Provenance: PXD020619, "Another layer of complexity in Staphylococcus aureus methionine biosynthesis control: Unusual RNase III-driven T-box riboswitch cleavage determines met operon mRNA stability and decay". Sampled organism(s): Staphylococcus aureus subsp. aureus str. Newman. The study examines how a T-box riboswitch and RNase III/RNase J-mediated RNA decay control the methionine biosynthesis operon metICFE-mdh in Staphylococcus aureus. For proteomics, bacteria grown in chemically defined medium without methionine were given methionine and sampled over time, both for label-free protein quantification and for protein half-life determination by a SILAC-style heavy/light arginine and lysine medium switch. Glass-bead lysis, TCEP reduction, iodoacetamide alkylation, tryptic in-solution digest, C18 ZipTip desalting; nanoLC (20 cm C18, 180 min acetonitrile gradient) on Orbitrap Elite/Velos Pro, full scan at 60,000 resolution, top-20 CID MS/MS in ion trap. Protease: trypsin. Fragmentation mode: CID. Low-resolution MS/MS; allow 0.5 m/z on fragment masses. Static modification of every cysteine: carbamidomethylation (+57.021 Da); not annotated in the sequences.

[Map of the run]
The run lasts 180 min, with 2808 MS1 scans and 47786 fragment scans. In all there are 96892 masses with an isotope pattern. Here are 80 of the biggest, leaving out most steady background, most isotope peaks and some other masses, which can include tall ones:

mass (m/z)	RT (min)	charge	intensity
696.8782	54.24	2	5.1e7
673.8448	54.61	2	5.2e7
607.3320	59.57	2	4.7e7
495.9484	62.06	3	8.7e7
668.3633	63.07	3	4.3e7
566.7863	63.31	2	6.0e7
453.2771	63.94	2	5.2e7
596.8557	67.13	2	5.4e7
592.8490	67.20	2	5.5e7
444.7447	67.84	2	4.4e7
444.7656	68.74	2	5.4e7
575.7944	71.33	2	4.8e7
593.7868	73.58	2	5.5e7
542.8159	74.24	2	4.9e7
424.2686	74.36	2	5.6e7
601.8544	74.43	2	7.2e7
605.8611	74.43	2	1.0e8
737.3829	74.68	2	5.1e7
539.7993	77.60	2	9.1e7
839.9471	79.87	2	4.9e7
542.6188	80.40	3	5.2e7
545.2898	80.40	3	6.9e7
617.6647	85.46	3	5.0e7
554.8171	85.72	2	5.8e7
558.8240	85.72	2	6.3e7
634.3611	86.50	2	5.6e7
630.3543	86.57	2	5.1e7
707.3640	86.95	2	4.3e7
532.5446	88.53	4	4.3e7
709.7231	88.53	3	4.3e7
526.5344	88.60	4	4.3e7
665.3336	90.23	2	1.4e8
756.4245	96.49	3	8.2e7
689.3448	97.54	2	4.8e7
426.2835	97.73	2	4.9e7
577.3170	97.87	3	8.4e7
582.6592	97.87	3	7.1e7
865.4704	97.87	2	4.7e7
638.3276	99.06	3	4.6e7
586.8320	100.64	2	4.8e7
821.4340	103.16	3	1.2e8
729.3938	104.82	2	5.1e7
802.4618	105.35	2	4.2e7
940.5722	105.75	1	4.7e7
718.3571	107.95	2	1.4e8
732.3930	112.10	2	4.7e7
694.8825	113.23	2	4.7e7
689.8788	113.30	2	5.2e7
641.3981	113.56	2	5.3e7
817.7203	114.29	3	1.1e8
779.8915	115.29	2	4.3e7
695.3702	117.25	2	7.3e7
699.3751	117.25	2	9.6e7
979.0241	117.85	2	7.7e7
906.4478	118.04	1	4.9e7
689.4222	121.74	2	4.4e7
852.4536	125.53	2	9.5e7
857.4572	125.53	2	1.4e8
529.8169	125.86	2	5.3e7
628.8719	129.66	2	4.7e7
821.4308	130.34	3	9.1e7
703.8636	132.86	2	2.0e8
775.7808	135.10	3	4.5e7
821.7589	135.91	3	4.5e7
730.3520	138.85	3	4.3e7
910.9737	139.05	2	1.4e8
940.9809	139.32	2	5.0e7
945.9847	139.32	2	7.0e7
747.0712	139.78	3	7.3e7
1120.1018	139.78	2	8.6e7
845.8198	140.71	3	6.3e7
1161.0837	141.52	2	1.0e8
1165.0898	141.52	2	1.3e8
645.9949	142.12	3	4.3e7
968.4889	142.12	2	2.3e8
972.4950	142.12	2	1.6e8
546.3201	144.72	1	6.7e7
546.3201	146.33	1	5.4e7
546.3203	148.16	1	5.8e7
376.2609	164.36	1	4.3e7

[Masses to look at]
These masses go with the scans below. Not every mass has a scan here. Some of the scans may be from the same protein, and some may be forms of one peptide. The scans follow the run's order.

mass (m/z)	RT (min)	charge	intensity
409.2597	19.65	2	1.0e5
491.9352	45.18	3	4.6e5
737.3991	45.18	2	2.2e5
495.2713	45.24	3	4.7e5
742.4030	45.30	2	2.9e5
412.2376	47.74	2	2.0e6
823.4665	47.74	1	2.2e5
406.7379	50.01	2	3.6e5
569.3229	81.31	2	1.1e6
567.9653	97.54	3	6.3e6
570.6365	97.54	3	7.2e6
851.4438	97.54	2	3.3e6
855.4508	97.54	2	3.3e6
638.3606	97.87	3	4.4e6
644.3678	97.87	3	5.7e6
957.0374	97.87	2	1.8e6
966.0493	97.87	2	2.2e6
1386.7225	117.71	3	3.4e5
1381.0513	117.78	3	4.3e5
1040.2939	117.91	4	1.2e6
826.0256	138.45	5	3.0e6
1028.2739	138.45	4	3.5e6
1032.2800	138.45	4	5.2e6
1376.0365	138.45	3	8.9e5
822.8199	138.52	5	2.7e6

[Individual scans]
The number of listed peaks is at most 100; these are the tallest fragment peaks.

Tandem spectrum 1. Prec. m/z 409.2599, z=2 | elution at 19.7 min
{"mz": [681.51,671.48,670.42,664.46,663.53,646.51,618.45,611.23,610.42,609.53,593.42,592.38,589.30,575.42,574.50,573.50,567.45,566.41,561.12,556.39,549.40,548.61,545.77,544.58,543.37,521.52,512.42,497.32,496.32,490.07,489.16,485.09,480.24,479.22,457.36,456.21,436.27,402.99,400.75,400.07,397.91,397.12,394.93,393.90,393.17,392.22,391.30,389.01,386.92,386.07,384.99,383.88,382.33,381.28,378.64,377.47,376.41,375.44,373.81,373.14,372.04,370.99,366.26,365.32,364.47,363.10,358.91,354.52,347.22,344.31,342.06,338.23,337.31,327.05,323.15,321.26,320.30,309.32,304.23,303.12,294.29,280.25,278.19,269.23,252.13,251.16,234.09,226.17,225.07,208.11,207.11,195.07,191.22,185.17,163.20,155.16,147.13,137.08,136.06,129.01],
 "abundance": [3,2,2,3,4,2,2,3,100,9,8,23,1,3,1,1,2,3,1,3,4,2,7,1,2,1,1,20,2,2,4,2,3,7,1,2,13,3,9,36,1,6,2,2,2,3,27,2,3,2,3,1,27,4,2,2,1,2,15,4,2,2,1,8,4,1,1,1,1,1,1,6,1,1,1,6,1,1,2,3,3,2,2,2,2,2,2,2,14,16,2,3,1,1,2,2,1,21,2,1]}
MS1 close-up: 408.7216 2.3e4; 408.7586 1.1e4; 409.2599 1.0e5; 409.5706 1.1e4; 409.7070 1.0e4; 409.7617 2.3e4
Proposed peptide: AK[Label:13C(6)15N(2)]IDINK[Label:13C(6)15N(2)]
Chance of being right: 0.99
Ions assigned: 610.42 y5, 400.07 parent-H2O 2+, 382.33 y3, 592.38 y5-H2O, 137.08 y1-H2O, 497.32 y4, 208.11 b2, 373.81 y6 2+, 436.27 b4, 479.22 y4-H2O, 321.26 b3, 549.40 b5, 663.53 b6, 611.23 y5 13C, 269.23 y2, 155.16 y1

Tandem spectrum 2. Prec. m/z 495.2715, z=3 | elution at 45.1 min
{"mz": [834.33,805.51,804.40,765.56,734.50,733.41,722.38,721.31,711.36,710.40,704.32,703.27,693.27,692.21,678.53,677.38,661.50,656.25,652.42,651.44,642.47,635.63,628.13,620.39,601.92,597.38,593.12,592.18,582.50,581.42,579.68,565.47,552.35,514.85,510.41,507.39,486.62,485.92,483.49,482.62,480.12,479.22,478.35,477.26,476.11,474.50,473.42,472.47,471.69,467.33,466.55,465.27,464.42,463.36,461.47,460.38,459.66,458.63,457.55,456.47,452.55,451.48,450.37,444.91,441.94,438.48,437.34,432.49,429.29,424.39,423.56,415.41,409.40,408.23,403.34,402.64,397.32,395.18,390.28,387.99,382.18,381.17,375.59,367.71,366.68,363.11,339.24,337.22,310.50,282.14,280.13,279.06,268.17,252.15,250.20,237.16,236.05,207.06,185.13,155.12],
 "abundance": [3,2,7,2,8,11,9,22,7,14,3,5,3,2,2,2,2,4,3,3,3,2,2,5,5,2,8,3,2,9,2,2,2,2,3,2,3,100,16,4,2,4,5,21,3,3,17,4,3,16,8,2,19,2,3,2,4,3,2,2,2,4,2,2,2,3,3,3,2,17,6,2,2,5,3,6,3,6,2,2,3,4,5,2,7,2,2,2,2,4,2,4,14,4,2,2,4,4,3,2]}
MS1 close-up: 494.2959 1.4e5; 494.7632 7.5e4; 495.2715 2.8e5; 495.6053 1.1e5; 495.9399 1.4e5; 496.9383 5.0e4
Proposed peptide: HVNVGLGGPTNGVPR[Label:13C(6)15N(4)]
Chance of being right: 0.99
Ions assigned: 733.41 y7-NH3, 466.55 b10 2+, 620.39 b6, 282.14 y2, 381.17 y3, 185.13 y1, 507.39 b5, 677.38 b7

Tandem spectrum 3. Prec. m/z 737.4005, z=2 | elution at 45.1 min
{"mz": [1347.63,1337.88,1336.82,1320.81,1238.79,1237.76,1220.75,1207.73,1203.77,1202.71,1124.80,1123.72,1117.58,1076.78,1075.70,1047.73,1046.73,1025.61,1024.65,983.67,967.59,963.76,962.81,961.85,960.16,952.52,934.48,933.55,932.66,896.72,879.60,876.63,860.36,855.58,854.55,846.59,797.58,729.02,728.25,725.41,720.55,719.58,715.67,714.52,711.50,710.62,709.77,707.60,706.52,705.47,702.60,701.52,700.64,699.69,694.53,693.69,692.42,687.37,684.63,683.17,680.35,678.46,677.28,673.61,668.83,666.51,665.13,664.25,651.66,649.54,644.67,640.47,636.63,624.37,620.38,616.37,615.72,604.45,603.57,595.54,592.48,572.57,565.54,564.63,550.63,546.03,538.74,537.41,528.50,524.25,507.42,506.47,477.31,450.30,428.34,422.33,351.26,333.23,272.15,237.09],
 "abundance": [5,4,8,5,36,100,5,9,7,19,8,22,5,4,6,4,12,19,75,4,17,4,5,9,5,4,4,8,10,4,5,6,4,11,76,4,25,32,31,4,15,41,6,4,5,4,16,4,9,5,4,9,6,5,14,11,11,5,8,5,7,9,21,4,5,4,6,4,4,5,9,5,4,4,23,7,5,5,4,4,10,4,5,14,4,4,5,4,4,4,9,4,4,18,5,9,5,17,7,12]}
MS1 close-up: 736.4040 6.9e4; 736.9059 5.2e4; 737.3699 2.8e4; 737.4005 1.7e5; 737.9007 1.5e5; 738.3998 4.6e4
Proposed peptide: HVNVGLGGPTNGVPR
Chance of being right: 0.99
Ions assigned: 1237.76 y13, 854.55 y9, 1024.65 y11, 1238.79 y13 13C, 728.25 parent-H2O 2+, 797.58 y8, 620.38 b6, 1123.72 y12, 1202.71 b13, 1025.61 y11 13C, 450.30 b4, 967.59 y10, 333.23 b3-H2O, 237.09 b2, 1046.73 b11, 855.58 y9 13C, 932.66 b10, 592.48 a6, 706.52 a8, 507.42 b5, 422.33 a4, 1124.80 y12 13C, 1336.82 y14, 1203.77 b13 13C, 1220.75 y13-NH3, 428.34 y4, 351.26 b3, 1337.88 y14 13C, 1047.73 b11 13C

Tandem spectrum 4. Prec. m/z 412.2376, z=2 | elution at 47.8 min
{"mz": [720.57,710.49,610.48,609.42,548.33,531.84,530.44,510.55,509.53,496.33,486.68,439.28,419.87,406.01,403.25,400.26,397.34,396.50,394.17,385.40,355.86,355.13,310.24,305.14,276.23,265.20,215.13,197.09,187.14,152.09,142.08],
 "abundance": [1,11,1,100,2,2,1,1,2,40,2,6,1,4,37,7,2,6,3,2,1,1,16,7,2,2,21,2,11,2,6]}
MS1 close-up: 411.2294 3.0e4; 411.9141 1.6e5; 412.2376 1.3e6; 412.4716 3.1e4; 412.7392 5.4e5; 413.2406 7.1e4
Proposed peptide: ITIGYTR
Chance of being right: 0.99
Ions assigned: 609.42 y5, 496.33 y4, 403.25 parent-H2O 2+, 215.13 b2, 310.24 b3-H2O, 187.14 a2, 710.49 y6, 305.14 y5 2+, 439.28 y3, 385.40 b4, 197.09 b2-H2O, 548.33 b5, 276.23 y2, 610.48 y5 13C

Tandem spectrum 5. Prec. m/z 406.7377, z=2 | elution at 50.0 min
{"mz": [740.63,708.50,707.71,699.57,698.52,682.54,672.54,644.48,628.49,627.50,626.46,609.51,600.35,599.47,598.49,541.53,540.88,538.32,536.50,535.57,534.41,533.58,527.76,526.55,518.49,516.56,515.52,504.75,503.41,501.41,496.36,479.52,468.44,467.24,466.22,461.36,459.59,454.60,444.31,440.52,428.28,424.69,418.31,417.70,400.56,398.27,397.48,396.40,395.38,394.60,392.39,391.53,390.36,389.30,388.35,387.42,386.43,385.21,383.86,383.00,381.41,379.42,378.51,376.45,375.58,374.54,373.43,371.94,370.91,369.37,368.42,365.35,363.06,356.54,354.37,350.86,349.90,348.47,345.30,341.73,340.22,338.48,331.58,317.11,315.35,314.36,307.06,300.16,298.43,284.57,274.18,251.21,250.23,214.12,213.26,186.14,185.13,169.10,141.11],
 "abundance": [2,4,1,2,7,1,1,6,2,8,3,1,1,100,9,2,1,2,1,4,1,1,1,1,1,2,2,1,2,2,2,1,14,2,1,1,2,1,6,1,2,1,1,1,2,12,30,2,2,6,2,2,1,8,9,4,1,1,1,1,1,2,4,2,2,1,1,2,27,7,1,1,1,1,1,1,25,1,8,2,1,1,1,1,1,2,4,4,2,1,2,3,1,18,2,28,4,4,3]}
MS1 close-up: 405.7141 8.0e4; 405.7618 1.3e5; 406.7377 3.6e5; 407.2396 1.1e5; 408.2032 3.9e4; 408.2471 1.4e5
Proposed peptide: NVMVALR[Label:13C(6)15N(4)]
Chance of being right: 0.99
Ions assigned: 599.47 y5, 186.14 a2, 349.90 y6 2+, 214.12 b2, 468.44 y4, 345.30 b3, 698.52 y6, 369.37 y3, 444.31 b4, 185.13 y1, 699.57 y6 13C, 600.35 y5 13C

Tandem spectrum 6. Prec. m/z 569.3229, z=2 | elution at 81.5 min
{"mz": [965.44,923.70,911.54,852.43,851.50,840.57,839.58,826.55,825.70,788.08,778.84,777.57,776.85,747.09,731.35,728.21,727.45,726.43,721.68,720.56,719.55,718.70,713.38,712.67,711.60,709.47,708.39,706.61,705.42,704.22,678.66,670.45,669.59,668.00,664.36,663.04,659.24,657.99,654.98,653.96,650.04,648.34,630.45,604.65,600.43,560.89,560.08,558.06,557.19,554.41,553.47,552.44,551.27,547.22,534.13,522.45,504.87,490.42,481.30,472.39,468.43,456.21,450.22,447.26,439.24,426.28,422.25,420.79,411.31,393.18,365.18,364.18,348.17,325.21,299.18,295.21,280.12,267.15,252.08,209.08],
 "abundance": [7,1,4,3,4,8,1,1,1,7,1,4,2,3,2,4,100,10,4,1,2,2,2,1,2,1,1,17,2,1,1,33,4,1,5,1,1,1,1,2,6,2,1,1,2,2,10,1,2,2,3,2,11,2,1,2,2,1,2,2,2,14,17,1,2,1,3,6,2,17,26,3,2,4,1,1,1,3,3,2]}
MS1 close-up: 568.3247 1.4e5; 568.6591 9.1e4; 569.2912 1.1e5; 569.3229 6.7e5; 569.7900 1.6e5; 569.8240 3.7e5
Proposed peptide: EPALGPTFGIK[Label:13C(6)15N(2)]
Chance of being right: 0.99
Ions assigned: 727.45 y7, 670.45 y6, 393.18 b4-H2O, 450.22 b5-H2O, 456.21 y9 2+, 560.08 parent-H2O 2+, 840.57 y8, 965.44 b10-H2O, 420.79 y8 2+, 911.54 y9, 325.21 y3, 364.18 y7 2+, 472.39 y4

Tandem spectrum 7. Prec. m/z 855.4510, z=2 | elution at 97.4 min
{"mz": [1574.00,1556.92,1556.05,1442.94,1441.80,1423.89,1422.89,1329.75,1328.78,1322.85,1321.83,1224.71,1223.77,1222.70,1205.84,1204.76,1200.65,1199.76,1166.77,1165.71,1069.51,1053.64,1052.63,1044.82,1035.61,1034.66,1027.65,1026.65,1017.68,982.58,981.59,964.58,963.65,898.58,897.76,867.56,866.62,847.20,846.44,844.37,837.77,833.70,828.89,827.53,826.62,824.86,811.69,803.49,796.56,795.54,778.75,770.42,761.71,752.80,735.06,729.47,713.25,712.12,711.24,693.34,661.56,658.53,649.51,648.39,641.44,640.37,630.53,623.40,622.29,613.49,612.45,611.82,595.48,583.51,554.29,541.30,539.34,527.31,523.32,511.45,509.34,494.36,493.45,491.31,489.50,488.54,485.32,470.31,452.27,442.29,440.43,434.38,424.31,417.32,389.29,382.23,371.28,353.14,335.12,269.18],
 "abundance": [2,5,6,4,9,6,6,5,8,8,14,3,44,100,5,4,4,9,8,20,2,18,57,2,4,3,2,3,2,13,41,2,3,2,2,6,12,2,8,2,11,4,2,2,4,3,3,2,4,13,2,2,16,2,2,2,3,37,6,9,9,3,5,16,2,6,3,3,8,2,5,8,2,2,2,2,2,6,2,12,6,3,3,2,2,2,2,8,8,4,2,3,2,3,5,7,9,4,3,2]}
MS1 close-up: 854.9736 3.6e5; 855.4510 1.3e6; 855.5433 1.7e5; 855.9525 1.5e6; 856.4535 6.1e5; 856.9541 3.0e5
Proposed peptide: STVTVGLADAFHELNK[Label:13C(6)15N(2)]
Chance of being right: 0.99
Ions assigned: 1222.70 y11, 1052.63 y9, 1223.77 y11 13C, 981.59 y8, 712.12 y13 2+, 1165.71 y10, 1053.64 y9 13C, 761.71 y14 2+, 648.39 y5, 1321.83 y12, 795.54 y6, 982.58 y8 13C, 511.45 y4, 866.62 y7, 1441.80 b14, 1199.76 b12, 661.56 y12 2+, 371.28 b4-H2O, 1328.78 b13, 470.31 b5-H2O, 1166.77 y10 13C, 846.44 parent-H2O 2+, 1322.85 y12 13C, 382.23 y3, 1423.89 b14-H2O, 867.56 y7 13C, 527.31 b6-H2O, 640.37 b7-H2O, 1422.89 y13, 649.51 y5 13C, 1329.75 b13 13C, 389.29 b4, 796.56 y6 13C, 1442.94 b14 13C, 1204.76 y11-H2O, 1200.65 b12 13C, 826.62 b9-H2O, 1035.61 y9-NH3, 658.53 b7, 963.65 y8-H2O, 493.45 y4-H2O, 827.53 b9-H2O 13C, 729.47 b8, 269.18 y2, 583.51 y10 2+

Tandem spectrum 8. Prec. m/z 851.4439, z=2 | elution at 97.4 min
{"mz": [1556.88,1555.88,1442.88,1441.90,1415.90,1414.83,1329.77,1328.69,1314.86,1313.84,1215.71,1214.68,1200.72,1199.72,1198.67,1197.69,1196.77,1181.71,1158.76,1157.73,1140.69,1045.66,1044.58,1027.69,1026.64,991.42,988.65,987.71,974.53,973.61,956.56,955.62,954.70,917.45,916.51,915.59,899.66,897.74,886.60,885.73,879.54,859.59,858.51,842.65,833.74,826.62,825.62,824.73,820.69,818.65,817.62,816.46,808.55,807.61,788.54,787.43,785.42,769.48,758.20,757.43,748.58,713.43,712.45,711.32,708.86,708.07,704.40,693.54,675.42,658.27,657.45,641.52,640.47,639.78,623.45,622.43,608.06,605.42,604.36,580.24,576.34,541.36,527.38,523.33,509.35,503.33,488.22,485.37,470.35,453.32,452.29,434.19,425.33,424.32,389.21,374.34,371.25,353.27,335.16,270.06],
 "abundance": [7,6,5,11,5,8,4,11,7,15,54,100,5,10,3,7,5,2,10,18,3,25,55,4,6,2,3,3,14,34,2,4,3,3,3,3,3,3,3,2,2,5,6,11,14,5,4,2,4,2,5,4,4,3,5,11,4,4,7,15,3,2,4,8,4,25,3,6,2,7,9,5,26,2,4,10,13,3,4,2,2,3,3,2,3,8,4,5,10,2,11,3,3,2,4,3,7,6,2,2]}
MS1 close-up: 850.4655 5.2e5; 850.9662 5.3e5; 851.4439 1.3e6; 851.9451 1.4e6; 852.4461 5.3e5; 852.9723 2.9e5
Relative to scan 7, the neutral mass is about 8.01 Da lighter. Recurring here: scan 7's b4, b12, b13 and b14. Shifted by that mass: scan 7's y3 to 374.34, y4 to 503.33, y6 to 787.43, y7 to 858.51, y8 to 973.61.
Proposed peptide: STVTVGLADAFHELNK
Chance of being right: 0.99
Ions assigned: 1214.68 y11, 1044.58 y9, 1215.71 y11 13C, 973.61 y8, 640.47 y5 or b7-H2O, 1045.66 y9 13C, 708.07 y13 2+, 1157.73 y10, 1313.84 y12, 757.43 y14 2+, 974.53 y8 13C, 608.06 y11 2+, 787.43 y6, 1441.90 b14, 842.65 parent-H2O 2+, 1328.69 b13, 1158.76 y10 13C, 1199.72 b12, 470.35 b5-H2O, 622.43 y5-H2O, 657.45 y12 2+, 1414.83 y13, 503.33 y4, 1197.69 y11-NH3, 371.25 b4-H2O, 1556.88 b15 13C, 1314.86 y12 13C, 858.51 y7, 1026.64 y9-H2O, 1555.88 b15, 788.54 y6 13C, 1442.88 b14 13C, 485.37 y4-H2O, 1200.72 b12 13C, 826.62 b9-H2O, 1196.77 y11-H2O, 1415.90 y13 13C, 1329.77 b13 13C, 1027.69 y9-H2O 13C, 389.21 b4, 769.48 y6-H2O, 955.62 y8-H2O, 527.38 b6-H2O, 915.59 b10, 374.34 y3, 1140.69 y10-NH3, 1198.67 y11-NH3 13C, 1181.71 b12-H2O

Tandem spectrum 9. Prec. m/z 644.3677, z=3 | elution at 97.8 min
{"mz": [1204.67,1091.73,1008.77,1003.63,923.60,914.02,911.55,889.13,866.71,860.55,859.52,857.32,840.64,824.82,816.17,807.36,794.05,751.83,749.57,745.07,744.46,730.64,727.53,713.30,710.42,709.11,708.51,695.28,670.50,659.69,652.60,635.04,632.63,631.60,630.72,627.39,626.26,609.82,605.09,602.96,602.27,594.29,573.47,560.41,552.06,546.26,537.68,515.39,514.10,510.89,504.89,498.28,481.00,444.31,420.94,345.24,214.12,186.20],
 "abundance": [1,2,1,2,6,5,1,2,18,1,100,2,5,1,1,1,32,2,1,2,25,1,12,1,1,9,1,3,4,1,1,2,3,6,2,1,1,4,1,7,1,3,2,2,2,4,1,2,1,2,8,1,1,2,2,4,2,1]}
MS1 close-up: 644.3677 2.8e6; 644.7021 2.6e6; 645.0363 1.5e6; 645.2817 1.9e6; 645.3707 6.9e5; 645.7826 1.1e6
Compared with scan 6, the neutral mass is about 793.45 Da heavier. Recurring here: scan 6's y6, y7 and y8.
Proposed peptide: NVMVALR[Label:13C(6)15N(4)]EPALGPTFGIK[Label:13C(6)15N(2)]
Chance of being right: 0.99
Ions assigned: 859.52 y16 2+, 794.05 y15 2+, 744.46 y14 2+, 727.53 y7, 709.11 y13 2+, 504.89 y10 2+, 602.96 b11 2+, 631.60 b12 2+, 923.60 b8, 840.64 y8, 670.50 y6, 546.26 b10 2+, 345.24 b3, 560.41 y11-H2O 2+, 573.47 y5, 214.12 b2, 1003.63 b9-NH3, 1091.73 b10

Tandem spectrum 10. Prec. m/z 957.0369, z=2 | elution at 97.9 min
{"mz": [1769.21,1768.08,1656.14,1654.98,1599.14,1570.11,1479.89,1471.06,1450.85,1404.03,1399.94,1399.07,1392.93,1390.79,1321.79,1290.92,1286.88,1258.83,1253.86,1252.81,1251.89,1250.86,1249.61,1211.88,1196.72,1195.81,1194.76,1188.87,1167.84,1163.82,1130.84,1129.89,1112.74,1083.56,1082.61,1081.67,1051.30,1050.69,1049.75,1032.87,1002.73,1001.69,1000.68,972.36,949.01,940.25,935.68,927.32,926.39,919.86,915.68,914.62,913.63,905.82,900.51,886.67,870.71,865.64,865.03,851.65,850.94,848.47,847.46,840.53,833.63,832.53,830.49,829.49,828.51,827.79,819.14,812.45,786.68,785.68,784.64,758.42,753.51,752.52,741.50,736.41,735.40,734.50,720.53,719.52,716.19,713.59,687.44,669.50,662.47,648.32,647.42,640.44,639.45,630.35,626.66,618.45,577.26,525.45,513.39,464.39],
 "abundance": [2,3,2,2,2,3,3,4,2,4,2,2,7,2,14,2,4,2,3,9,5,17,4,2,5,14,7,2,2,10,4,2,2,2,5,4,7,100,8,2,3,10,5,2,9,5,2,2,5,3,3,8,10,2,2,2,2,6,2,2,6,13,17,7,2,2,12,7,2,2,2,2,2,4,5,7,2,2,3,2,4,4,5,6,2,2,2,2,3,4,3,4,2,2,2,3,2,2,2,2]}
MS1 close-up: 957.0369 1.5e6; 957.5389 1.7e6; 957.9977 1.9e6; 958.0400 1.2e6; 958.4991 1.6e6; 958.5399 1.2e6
Proposed peptide: NVMVALREPALGPTFGIK
Chance of being right: 0.90
Ions assigned: 913.63 b8, 949.01 parent-NH3 2+, 1194.76 b11, 719.52 y7, 784.64 b7, 1000.68 y10, 1081.67 b10, 662.47 y6, 832.53 y8, 1129.89 y11

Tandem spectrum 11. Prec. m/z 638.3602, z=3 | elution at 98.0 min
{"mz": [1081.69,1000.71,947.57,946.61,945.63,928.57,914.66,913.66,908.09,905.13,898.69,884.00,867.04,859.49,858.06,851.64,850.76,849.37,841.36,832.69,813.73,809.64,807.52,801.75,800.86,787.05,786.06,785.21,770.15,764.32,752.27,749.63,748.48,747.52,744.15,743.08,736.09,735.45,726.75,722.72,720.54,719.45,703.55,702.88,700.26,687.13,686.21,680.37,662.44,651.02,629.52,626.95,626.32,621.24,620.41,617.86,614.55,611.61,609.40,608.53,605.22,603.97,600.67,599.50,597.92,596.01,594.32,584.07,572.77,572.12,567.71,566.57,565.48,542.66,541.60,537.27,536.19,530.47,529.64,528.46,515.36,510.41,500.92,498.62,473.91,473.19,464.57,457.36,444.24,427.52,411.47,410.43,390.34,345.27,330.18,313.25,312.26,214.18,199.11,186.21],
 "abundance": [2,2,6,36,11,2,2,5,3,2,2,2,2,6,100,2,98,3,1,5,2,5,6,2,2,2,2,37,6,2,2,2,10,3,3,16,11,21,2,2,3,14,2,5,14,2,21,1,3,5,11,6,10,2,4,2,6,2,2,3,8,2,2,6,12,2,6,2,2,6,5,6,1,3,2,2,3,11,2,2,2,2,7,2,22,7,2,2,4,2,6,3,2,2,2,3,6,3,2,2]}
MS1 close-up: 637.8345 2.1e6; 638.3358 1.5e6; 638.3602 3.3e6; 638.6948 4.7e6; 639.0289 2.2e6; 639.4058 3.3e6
Compared with scan 9, this peptide measures about 18.02 Da lighter. The peaks in common include scan 9's b2 and b3. Moved by the same mass, divided by the ion's charge: scan 9's y13 2+ to 700.26, y14 2+ to 735.45, y15 2+ to 785.21, y16 2+ to 850.76.
Proposed peptide: NVMVALREPALGPTFGIK
Chance of being right: 0.99
Ions assigned: 850.76 y16 2+, 785.21 y15 2+, 735.45 y14 2+, 719.45 y7, 700.26 y13 2+, 597.92 b11 2+, 626.32 b12 2+, 500.92 y10 2+, 444.24 b4, 214.18 b2, 720.54 y7 13C, 662.44 y6, 186.21 a2, 345.27 b3

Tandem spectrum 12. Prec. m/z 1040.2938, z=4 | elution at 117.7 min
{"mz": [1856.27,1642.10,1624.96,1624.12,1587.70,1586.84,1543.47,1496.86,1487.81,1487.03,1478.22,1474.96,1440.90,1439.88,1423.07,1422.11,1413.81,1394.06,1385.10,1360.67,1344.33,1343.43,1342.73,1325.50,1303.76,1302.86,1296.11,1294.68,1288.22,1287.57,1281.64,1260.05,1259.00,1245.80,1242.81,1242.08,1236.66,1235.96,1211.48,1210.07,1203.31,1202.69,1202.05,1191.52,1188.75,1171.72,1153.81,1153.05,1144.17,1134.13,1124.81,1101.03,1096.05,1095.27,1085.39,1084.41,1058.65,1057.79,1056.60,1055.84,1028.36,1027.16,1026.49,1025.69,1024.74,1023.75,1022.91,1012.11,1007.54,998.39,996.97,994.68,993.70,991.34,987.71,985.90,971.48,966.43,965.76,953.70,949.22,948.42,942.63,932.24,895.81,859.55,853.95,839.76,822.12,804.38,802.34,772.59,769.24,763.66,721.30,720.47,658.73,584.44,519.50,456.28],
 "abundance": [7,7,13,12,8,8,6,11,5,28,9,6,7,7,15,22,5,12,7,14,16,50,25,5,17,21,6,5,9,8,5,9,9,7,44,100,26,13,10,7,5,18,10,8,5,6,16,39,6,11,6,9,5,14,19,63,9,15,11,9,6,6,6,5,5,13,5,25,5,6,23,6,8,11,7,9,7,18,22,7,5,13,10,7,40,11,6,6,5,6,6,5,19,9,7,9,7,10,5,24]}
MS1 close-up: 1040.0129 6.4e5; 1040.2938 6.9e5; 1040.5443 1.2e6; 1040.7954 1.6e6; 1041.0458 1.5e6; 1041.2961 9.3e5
Proposed peptide: DAIK[Label:13C(6)15N(2)]PNLVQSIEGTPALVHGGPFANIAHGCNSILATETAR[Label:13C(6)15N(4)]
Chance of being right: 0.99
Ions assigned: 1242.08 y36 3+, 1084.41 y21 2+, 895.81 y26 3+, 1153.05 y22 2+, 1342.73 y26 2+, 1422.11 y28 2+, 1302.86 y12, 1303.76 y12 13C, 1360.67 b27 2+, 948.42 y28 3+, 859.55 b8, 1056.60 b10-H2O, 991.34 y29 3+, 1202.05 y23 2+ or b24-H2O 2+, 1211.48 b24 2+, 1259.00 y24 2+ or b25-H2O 2+, 720.47 y13 2+, 1055.84 y20 2+, 987.71 b9, 1439.88 y13, 1245.80 y11, 1440.90 y13 13C, 971.48 y9, 1027.16 y19 2+, 1474.96 b14, 822.12 b16 2+

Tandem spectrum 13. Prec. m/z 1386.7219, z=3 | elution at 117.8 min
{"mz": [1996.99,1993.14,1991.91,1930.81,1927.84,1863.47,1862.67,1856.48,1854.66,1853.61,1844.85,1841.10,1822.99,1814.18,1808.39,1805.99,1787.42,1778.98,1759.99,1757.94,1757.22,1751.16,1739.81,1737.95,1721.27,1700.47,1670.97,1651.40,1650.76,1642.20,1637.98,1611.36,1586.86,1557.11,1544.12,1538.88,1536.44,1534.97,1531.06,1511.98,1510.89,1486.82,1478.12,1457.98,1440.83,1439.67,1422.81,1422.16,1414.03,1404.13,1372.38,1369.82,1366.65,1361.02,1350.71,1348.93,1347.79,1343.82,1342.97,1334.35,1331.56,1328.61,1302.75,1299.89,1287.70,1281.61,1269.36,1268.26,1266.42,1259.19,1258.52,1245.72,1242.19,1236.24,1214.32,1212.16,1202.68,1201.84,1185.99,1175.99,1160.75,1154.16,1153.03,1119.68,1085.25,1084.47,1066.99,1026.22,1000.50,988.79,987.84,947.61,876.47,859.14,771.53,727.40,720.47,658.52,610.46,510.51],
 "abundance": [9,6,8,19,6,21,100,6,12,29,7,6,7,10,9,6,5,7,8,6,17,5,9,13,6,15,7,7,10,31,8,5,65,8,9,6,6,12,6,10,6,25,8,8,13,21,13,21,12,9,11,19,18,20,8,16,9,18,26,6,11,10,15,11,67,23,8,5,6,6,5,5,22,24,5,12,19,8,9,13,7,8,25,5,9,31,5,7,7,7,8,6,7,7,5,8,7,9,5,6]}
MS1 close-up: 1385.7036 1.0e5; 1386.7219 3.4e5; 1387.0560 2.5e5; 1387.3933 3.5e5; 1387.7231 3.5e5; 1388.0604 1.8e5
The same neutral mass as scan 12, at another charge and at about the same time. The peaks in common include that scan's y11, y12, y13, y13 2+, y21 2+, y22 2+, y26 2+ and y28 2+.
Proposed peptide: DAIK[Label:13C(6)15N(2)]PNLVQSIEGTPALVHGGPFANIAHGCNSILATETAR[Label:13C(6)15N(4)]
Chance of being right: 0.90
Ions assigned: 1084.47 y21 2+, 1342.97 y26 2+, 1153.03 y22 2+, 1422.16 y28 2+, 1439.67 y13, 1302.75 y12, 1175.99 b23 2+, 1737.95 y16, 1440.83 y13 13C, 1650.76 y32 2+, 658.52 y6, 1637.98 b32 2+, 1991.91 b19, 720.47 y13 2+, 1510.89 y14, 771.53 y7, 1245.72 y11, 1751.16 b34 2+

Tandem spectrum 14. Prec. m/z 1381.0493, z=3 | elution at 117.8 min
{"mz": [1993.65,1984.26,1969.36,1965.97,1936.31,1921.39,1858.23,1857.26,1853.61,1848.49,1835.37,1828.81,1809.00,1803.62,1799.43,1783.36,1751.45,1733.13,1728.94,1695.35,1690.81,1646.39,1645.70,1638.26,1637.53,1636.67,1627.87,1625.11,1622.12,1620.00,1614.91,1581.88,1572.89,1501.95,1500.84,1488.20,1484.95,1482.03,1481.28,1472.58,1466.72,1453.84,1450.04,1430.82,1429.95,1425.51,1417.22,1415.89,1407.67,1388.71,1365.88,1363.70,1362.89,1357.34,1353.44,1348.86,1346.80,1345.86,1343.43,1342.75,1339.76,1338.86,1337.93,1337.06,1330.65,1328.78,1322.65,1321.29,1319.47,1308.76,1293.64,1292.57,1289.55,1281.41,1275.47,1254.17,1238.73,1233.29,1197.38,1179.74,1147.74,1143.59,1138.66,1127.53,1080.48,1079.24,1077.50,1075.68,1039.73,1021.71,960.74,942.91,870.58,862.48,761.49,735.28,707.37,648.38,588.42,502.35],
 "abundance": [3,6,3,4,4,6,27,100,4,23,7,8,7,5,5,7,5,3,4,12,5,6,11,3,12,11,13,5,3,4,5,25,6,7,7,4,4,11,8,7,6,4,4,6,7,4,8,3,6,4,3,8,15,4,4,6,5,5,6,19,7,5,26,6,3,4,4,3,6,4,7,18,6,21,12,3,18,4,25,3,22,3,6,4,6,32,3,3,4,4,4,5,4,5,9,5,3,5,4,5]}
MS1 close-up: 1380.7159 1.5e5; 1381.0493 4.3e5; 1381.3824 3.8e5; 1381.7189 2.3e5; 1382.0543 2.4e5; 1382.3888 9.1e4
Proposed peptide: DAIKPNLVQSIEGTPALVHGGPFAN[Deamidated]IAHGCNSILATETAR
Chance of being right: 0.60
Not ruled out: DAIKPNLVQSIEGTPALVHGGPFANIAHGCN[Deamidated]SILATETAR, probability 0.10
The site of the modification is ambiguous.
Ions assigned, taking the likeliest candidate: 1857.26 y36 2+, 1079.24 y21 2+, 1337.93 y26 2+ or a13, 1581.88 y31 2+ or b31-H2O 2+, 1197.38 y23 2+, 1848.49 y36-H2O 2+, 1281.41 y37 3+ or y25-NH3 2+, 1342.75 y39 3+, 1238.73 y36 3+, 1292.57 y12, 1275.47 y12-NH3 or y37-H2O 3+, 1695.35 y33 2+, 1482.03 y29 2+, 1645.70 y32 2+, 1636.67 y32-H2O 2+, 761.49 y7, 1417.22 y28 2+, 1809.00 y35 2+, 1500.84 y14, 1293.64 y12 13C, 1501.95 y14 13C, 1466.72 b14, 648.38 y6, 1690.81 b33 2+, 1453.84 b29 2+, 1308.76 b12, 1388.71 y27 2+, 1728.94 y16, 1254.17 y24 2+, 1365.88 b13, 1075.68 y10, 1321.29 b26 2+, 1179.74 b11

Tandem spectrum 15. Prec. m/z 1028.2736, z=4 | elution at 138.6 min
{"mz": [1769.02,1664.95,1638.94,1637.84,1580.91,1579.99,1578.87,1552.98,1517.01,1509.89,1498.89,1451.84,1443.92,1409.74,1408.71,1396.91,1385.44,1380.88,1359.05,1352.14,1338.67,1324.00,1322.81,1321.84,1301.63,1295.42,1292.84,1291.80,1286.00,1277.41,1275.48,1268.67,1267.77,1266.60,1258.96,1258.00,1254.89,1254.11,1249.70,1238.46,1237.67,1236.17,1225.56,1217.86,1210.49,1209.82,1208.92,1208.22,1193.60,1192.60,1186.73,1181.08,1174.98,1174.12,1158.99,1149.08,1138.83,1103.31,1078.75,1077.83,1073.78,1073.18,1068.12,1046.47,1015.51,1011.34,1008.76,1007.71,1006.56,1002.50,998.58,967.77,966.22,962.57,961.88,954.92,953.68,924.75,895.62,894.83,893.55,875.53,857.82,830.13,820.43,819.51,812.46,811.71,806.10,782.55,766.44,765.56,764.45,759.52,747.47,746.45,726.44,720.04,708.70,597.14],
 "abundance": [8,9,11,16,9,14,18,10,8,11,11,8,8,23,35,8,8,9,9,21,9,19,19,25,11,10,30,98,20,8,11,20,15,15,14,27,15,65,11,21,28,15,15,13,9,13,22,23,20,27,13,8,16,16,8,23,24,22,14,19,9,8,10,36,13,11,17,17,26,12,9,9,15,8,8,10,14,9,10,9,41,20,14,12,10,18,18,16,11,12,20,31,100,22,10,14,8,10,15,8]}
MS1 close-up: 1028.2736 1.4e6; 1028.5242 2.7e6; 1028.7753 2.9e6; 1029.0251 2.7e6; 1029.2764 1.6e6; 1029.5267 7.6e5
Proposed peptide: THLSDLDIANQSTLQPIKDIAASVGISEDALEPYGHYK
Chance of being right: 0.99
Ions assigned: 764.45 y6, 1291.80 y36 3+, 1254.11 y35 3+, 893.55 y7, 1046.47 b19 2+, 1408.71 y12, 765.56 y6 13C, 1192.60 y10, 1006.56 y8, 1409.74 y12 13C, 1193.60 y10 13C, 1578.87 y14, 1007.71 y8 13C, 1637.84 b15, 1579.99 y14 13C, 1509.89 b14, 1638.94 b15 13C, 1068.12 y20 2+, 1552.98 b30 2+, 1295.42 b25 2+, 1664.95 y31 2+ or b32-H2O 2+, 1451.84 y27 2+

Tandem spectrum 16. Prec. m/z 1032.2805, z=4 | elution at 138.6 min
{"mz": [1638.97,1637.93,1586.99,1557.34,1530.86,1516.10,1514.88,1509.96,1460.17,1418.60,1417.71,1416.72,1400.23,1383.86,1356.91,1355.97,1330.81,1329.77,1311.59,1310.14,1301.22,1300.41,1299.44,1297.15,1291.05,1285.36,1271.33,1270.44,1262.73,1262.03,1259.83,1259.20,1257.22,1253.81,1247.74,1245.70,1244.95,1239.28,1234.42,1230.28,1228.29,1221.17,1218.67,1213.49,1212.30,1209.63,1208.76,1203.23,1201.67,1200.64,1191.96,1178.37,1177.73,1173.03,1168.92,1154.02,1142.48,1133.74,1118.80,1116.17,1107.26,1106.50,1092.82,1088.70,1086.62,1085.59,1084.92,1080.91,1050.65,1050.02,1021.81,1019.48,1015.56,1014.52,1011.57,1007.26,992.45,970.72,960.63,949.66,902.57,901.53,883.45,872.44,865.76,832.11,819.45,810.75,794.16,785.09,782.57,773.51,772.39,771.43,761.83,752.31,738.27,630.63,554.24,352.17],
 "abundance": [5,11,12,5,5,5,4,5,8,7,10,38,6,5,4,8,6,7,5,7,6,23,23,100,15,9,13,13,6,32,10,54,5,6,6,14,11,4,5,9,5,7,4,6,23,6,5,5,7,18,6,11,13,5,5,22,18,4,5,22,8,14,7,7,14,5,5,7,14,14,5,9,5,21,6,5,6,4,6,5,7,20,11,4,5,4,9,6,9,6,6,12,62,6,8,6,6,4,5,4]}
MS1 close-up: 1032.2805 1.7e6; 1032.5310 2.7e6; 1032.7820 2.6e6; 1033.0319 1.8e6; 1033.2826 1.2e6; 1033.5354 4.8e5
Against scan 15, this peptide measures about 16.03 Da heavier. Recurring here: scan 15's b15. Moved by the same mass, divided by the ion's charge: that scan's y27 2+ to 1460.17, y35 3+ to 1259.20, y36 3+ to 1297.15.
Proposed peptide: THLSDLDIANQSTLQPIK[Label:13C(6)15N(2)]DIAASVGISEDALEPYGHYK[Label:13C(6)15N(2)]
Chance of being right: 0.99
Ions assigned: 1297.15 y36 3+, 772.39 y6, 1259.20 y35 3+, 1416.72 y12, 1300.41 y24-H2O 2+, 1212.30 b23-H2O 2+, 1299.44 b25 2+, 1154.02 y32 3+, 1014.52 y8, 901.53 y7, 1142.48 b21 2+, 1200.64 y10, 1106.50 b20 2+, 1050.02 b19 2+, 1177.73 b22 2+, 1270.44 b36 3+ or b24 2+, 1586.99 y14, 773.51 y6 13C, 883.45 y7-H2O, 1637.93 b15, 1417.71 y12 13C, 819.45 b15 2+, 1230.28 y34 3+, 794.16 y14 2+, 1460.17 y27 2+, 761.83 b21 3+, 1355.97 b26 2+, 1221.17 b23 2+, 1201.67 y10 13C, 1329.77 y11, 902.57 y7 13C, 1330.81 y11 13C, 782.57 b7, 554.24 b5, 1638.97 b15 13C, 1208.76 b11, 1015.56 y8 13C, 1085.59 y9, 352.17 b3

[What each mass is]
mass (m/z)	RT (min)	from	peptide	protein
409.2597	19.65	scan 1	AK[Label:13C(6)15N(2)]IDINK[Label:13C(6)15N(2)]	fhs
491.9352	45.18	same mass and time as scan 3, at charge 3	HVNVGLGGPTNGVPR	fhs
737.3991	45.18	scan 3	HVNVGLGGPTNGVPR	fhs
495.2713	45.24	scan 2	HVNVGLGGPTNGVPR[Label:13C(6)15N(4)]	fhs
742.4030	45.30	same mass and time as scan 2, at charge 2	HVNVGLGGPTNGVPR[Label:13C(6)15N(4)]	fhs
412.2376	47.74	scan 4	ITIGYTR	fhs
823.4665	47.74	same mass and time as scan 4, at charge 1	ITIGYTR	fhs
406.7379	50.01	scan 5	NVMVALR[Label:13C(6)15N(4)]	fhs
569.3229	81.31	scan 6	EPALGPTFGIK[Label:13C(6)15N(2)]	fhs
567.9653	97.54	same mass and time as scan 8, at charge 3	STVTVGLADAFHELNK	fhs
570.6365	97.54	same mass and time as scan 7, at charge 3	STVTVGLADAFHELNK[Label:13C(6)15N(2)]	fhs
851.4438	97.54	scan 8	STVTVGLADAFHELNK	fhs
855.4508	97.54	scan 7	STVTVGLADAFHELNK[Label:13C(6)15N(2)]	fhs
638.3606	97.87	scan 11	NVMVALREPALGPTFGIK	fhs
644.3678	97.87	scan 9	NVMVALR[Label:13C(6)15N(4)]EPALGPTFGIK[Label:13C(6)15N(2)]	fhs
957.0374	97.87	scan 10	NVMVALREPALGPTFGIK	fhs
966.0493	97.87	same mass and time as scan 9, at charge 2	NVMVALR[Label:13C(6)15N(4)]EPALGPTFGIK[Label:13C(6)15N(2)]	fhs
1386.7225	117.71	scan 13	DAIK[Label:13C(6)15N(2)]PNLVQSIEGTPALVHGGPFANIAHGCNSILATETAR[Label:13C(6)15N(4)]	fhs
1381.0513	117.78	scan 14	DAIKPNLVQSIEGTPALVHGGPFAN[Deamidated]IAHGCNSILATETAR (uncertain)	fhs, if the peptide is right
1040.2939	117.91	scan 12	DAIK[Label:13C(6)15N(2)]PNLVQSIEGTPALVHGGPFANIAHGCNSILATETAR[Label:13C(6)15N(4)]	fhs
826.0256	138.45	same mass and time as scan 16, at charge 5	THLSDLDIANQSTLQPIK[Label:13C(6)15N(2)]DIAASVGISEDALEPYGHYK[Label:13C(6)15N(2)]	fhs
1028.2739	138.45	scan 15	THLSDLDIANQSTLQPIKDIAASVGISEDALEPYGHYK	fhs
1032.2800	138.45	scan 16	THLSDLDIANQSTLQPIK[Label:13C(6)15N(2)]DIAASVGISEDALEPYGHYK[Label:13C(6)15N(2)]	fhs
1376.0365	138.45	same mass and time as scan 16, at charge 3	THLSDLDIANQSTLQPIK[Label:13C(6)15N(2)]DIAASVGISEDALEPYGHYK[Label:13C(6)15N(2)]	fhs
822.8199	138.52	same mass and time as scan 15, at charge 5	THLSDLDIANQSTLQPIKDIAASVGISEDALEPYGHYK	fhs

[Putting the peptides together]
- Scans 1, 2, 3, 4, 5, 6, 7, 8, 9, 10, 11, 12, 13, 15 and 16: 9 peptides of Formate--tetrahydrofolate ligase (fhs, A6QHR5). These scans cover residues 2-46, 72-105, 176-190, 222-228 and 250-289 of its 555 residues. Scan 14 may belong here too.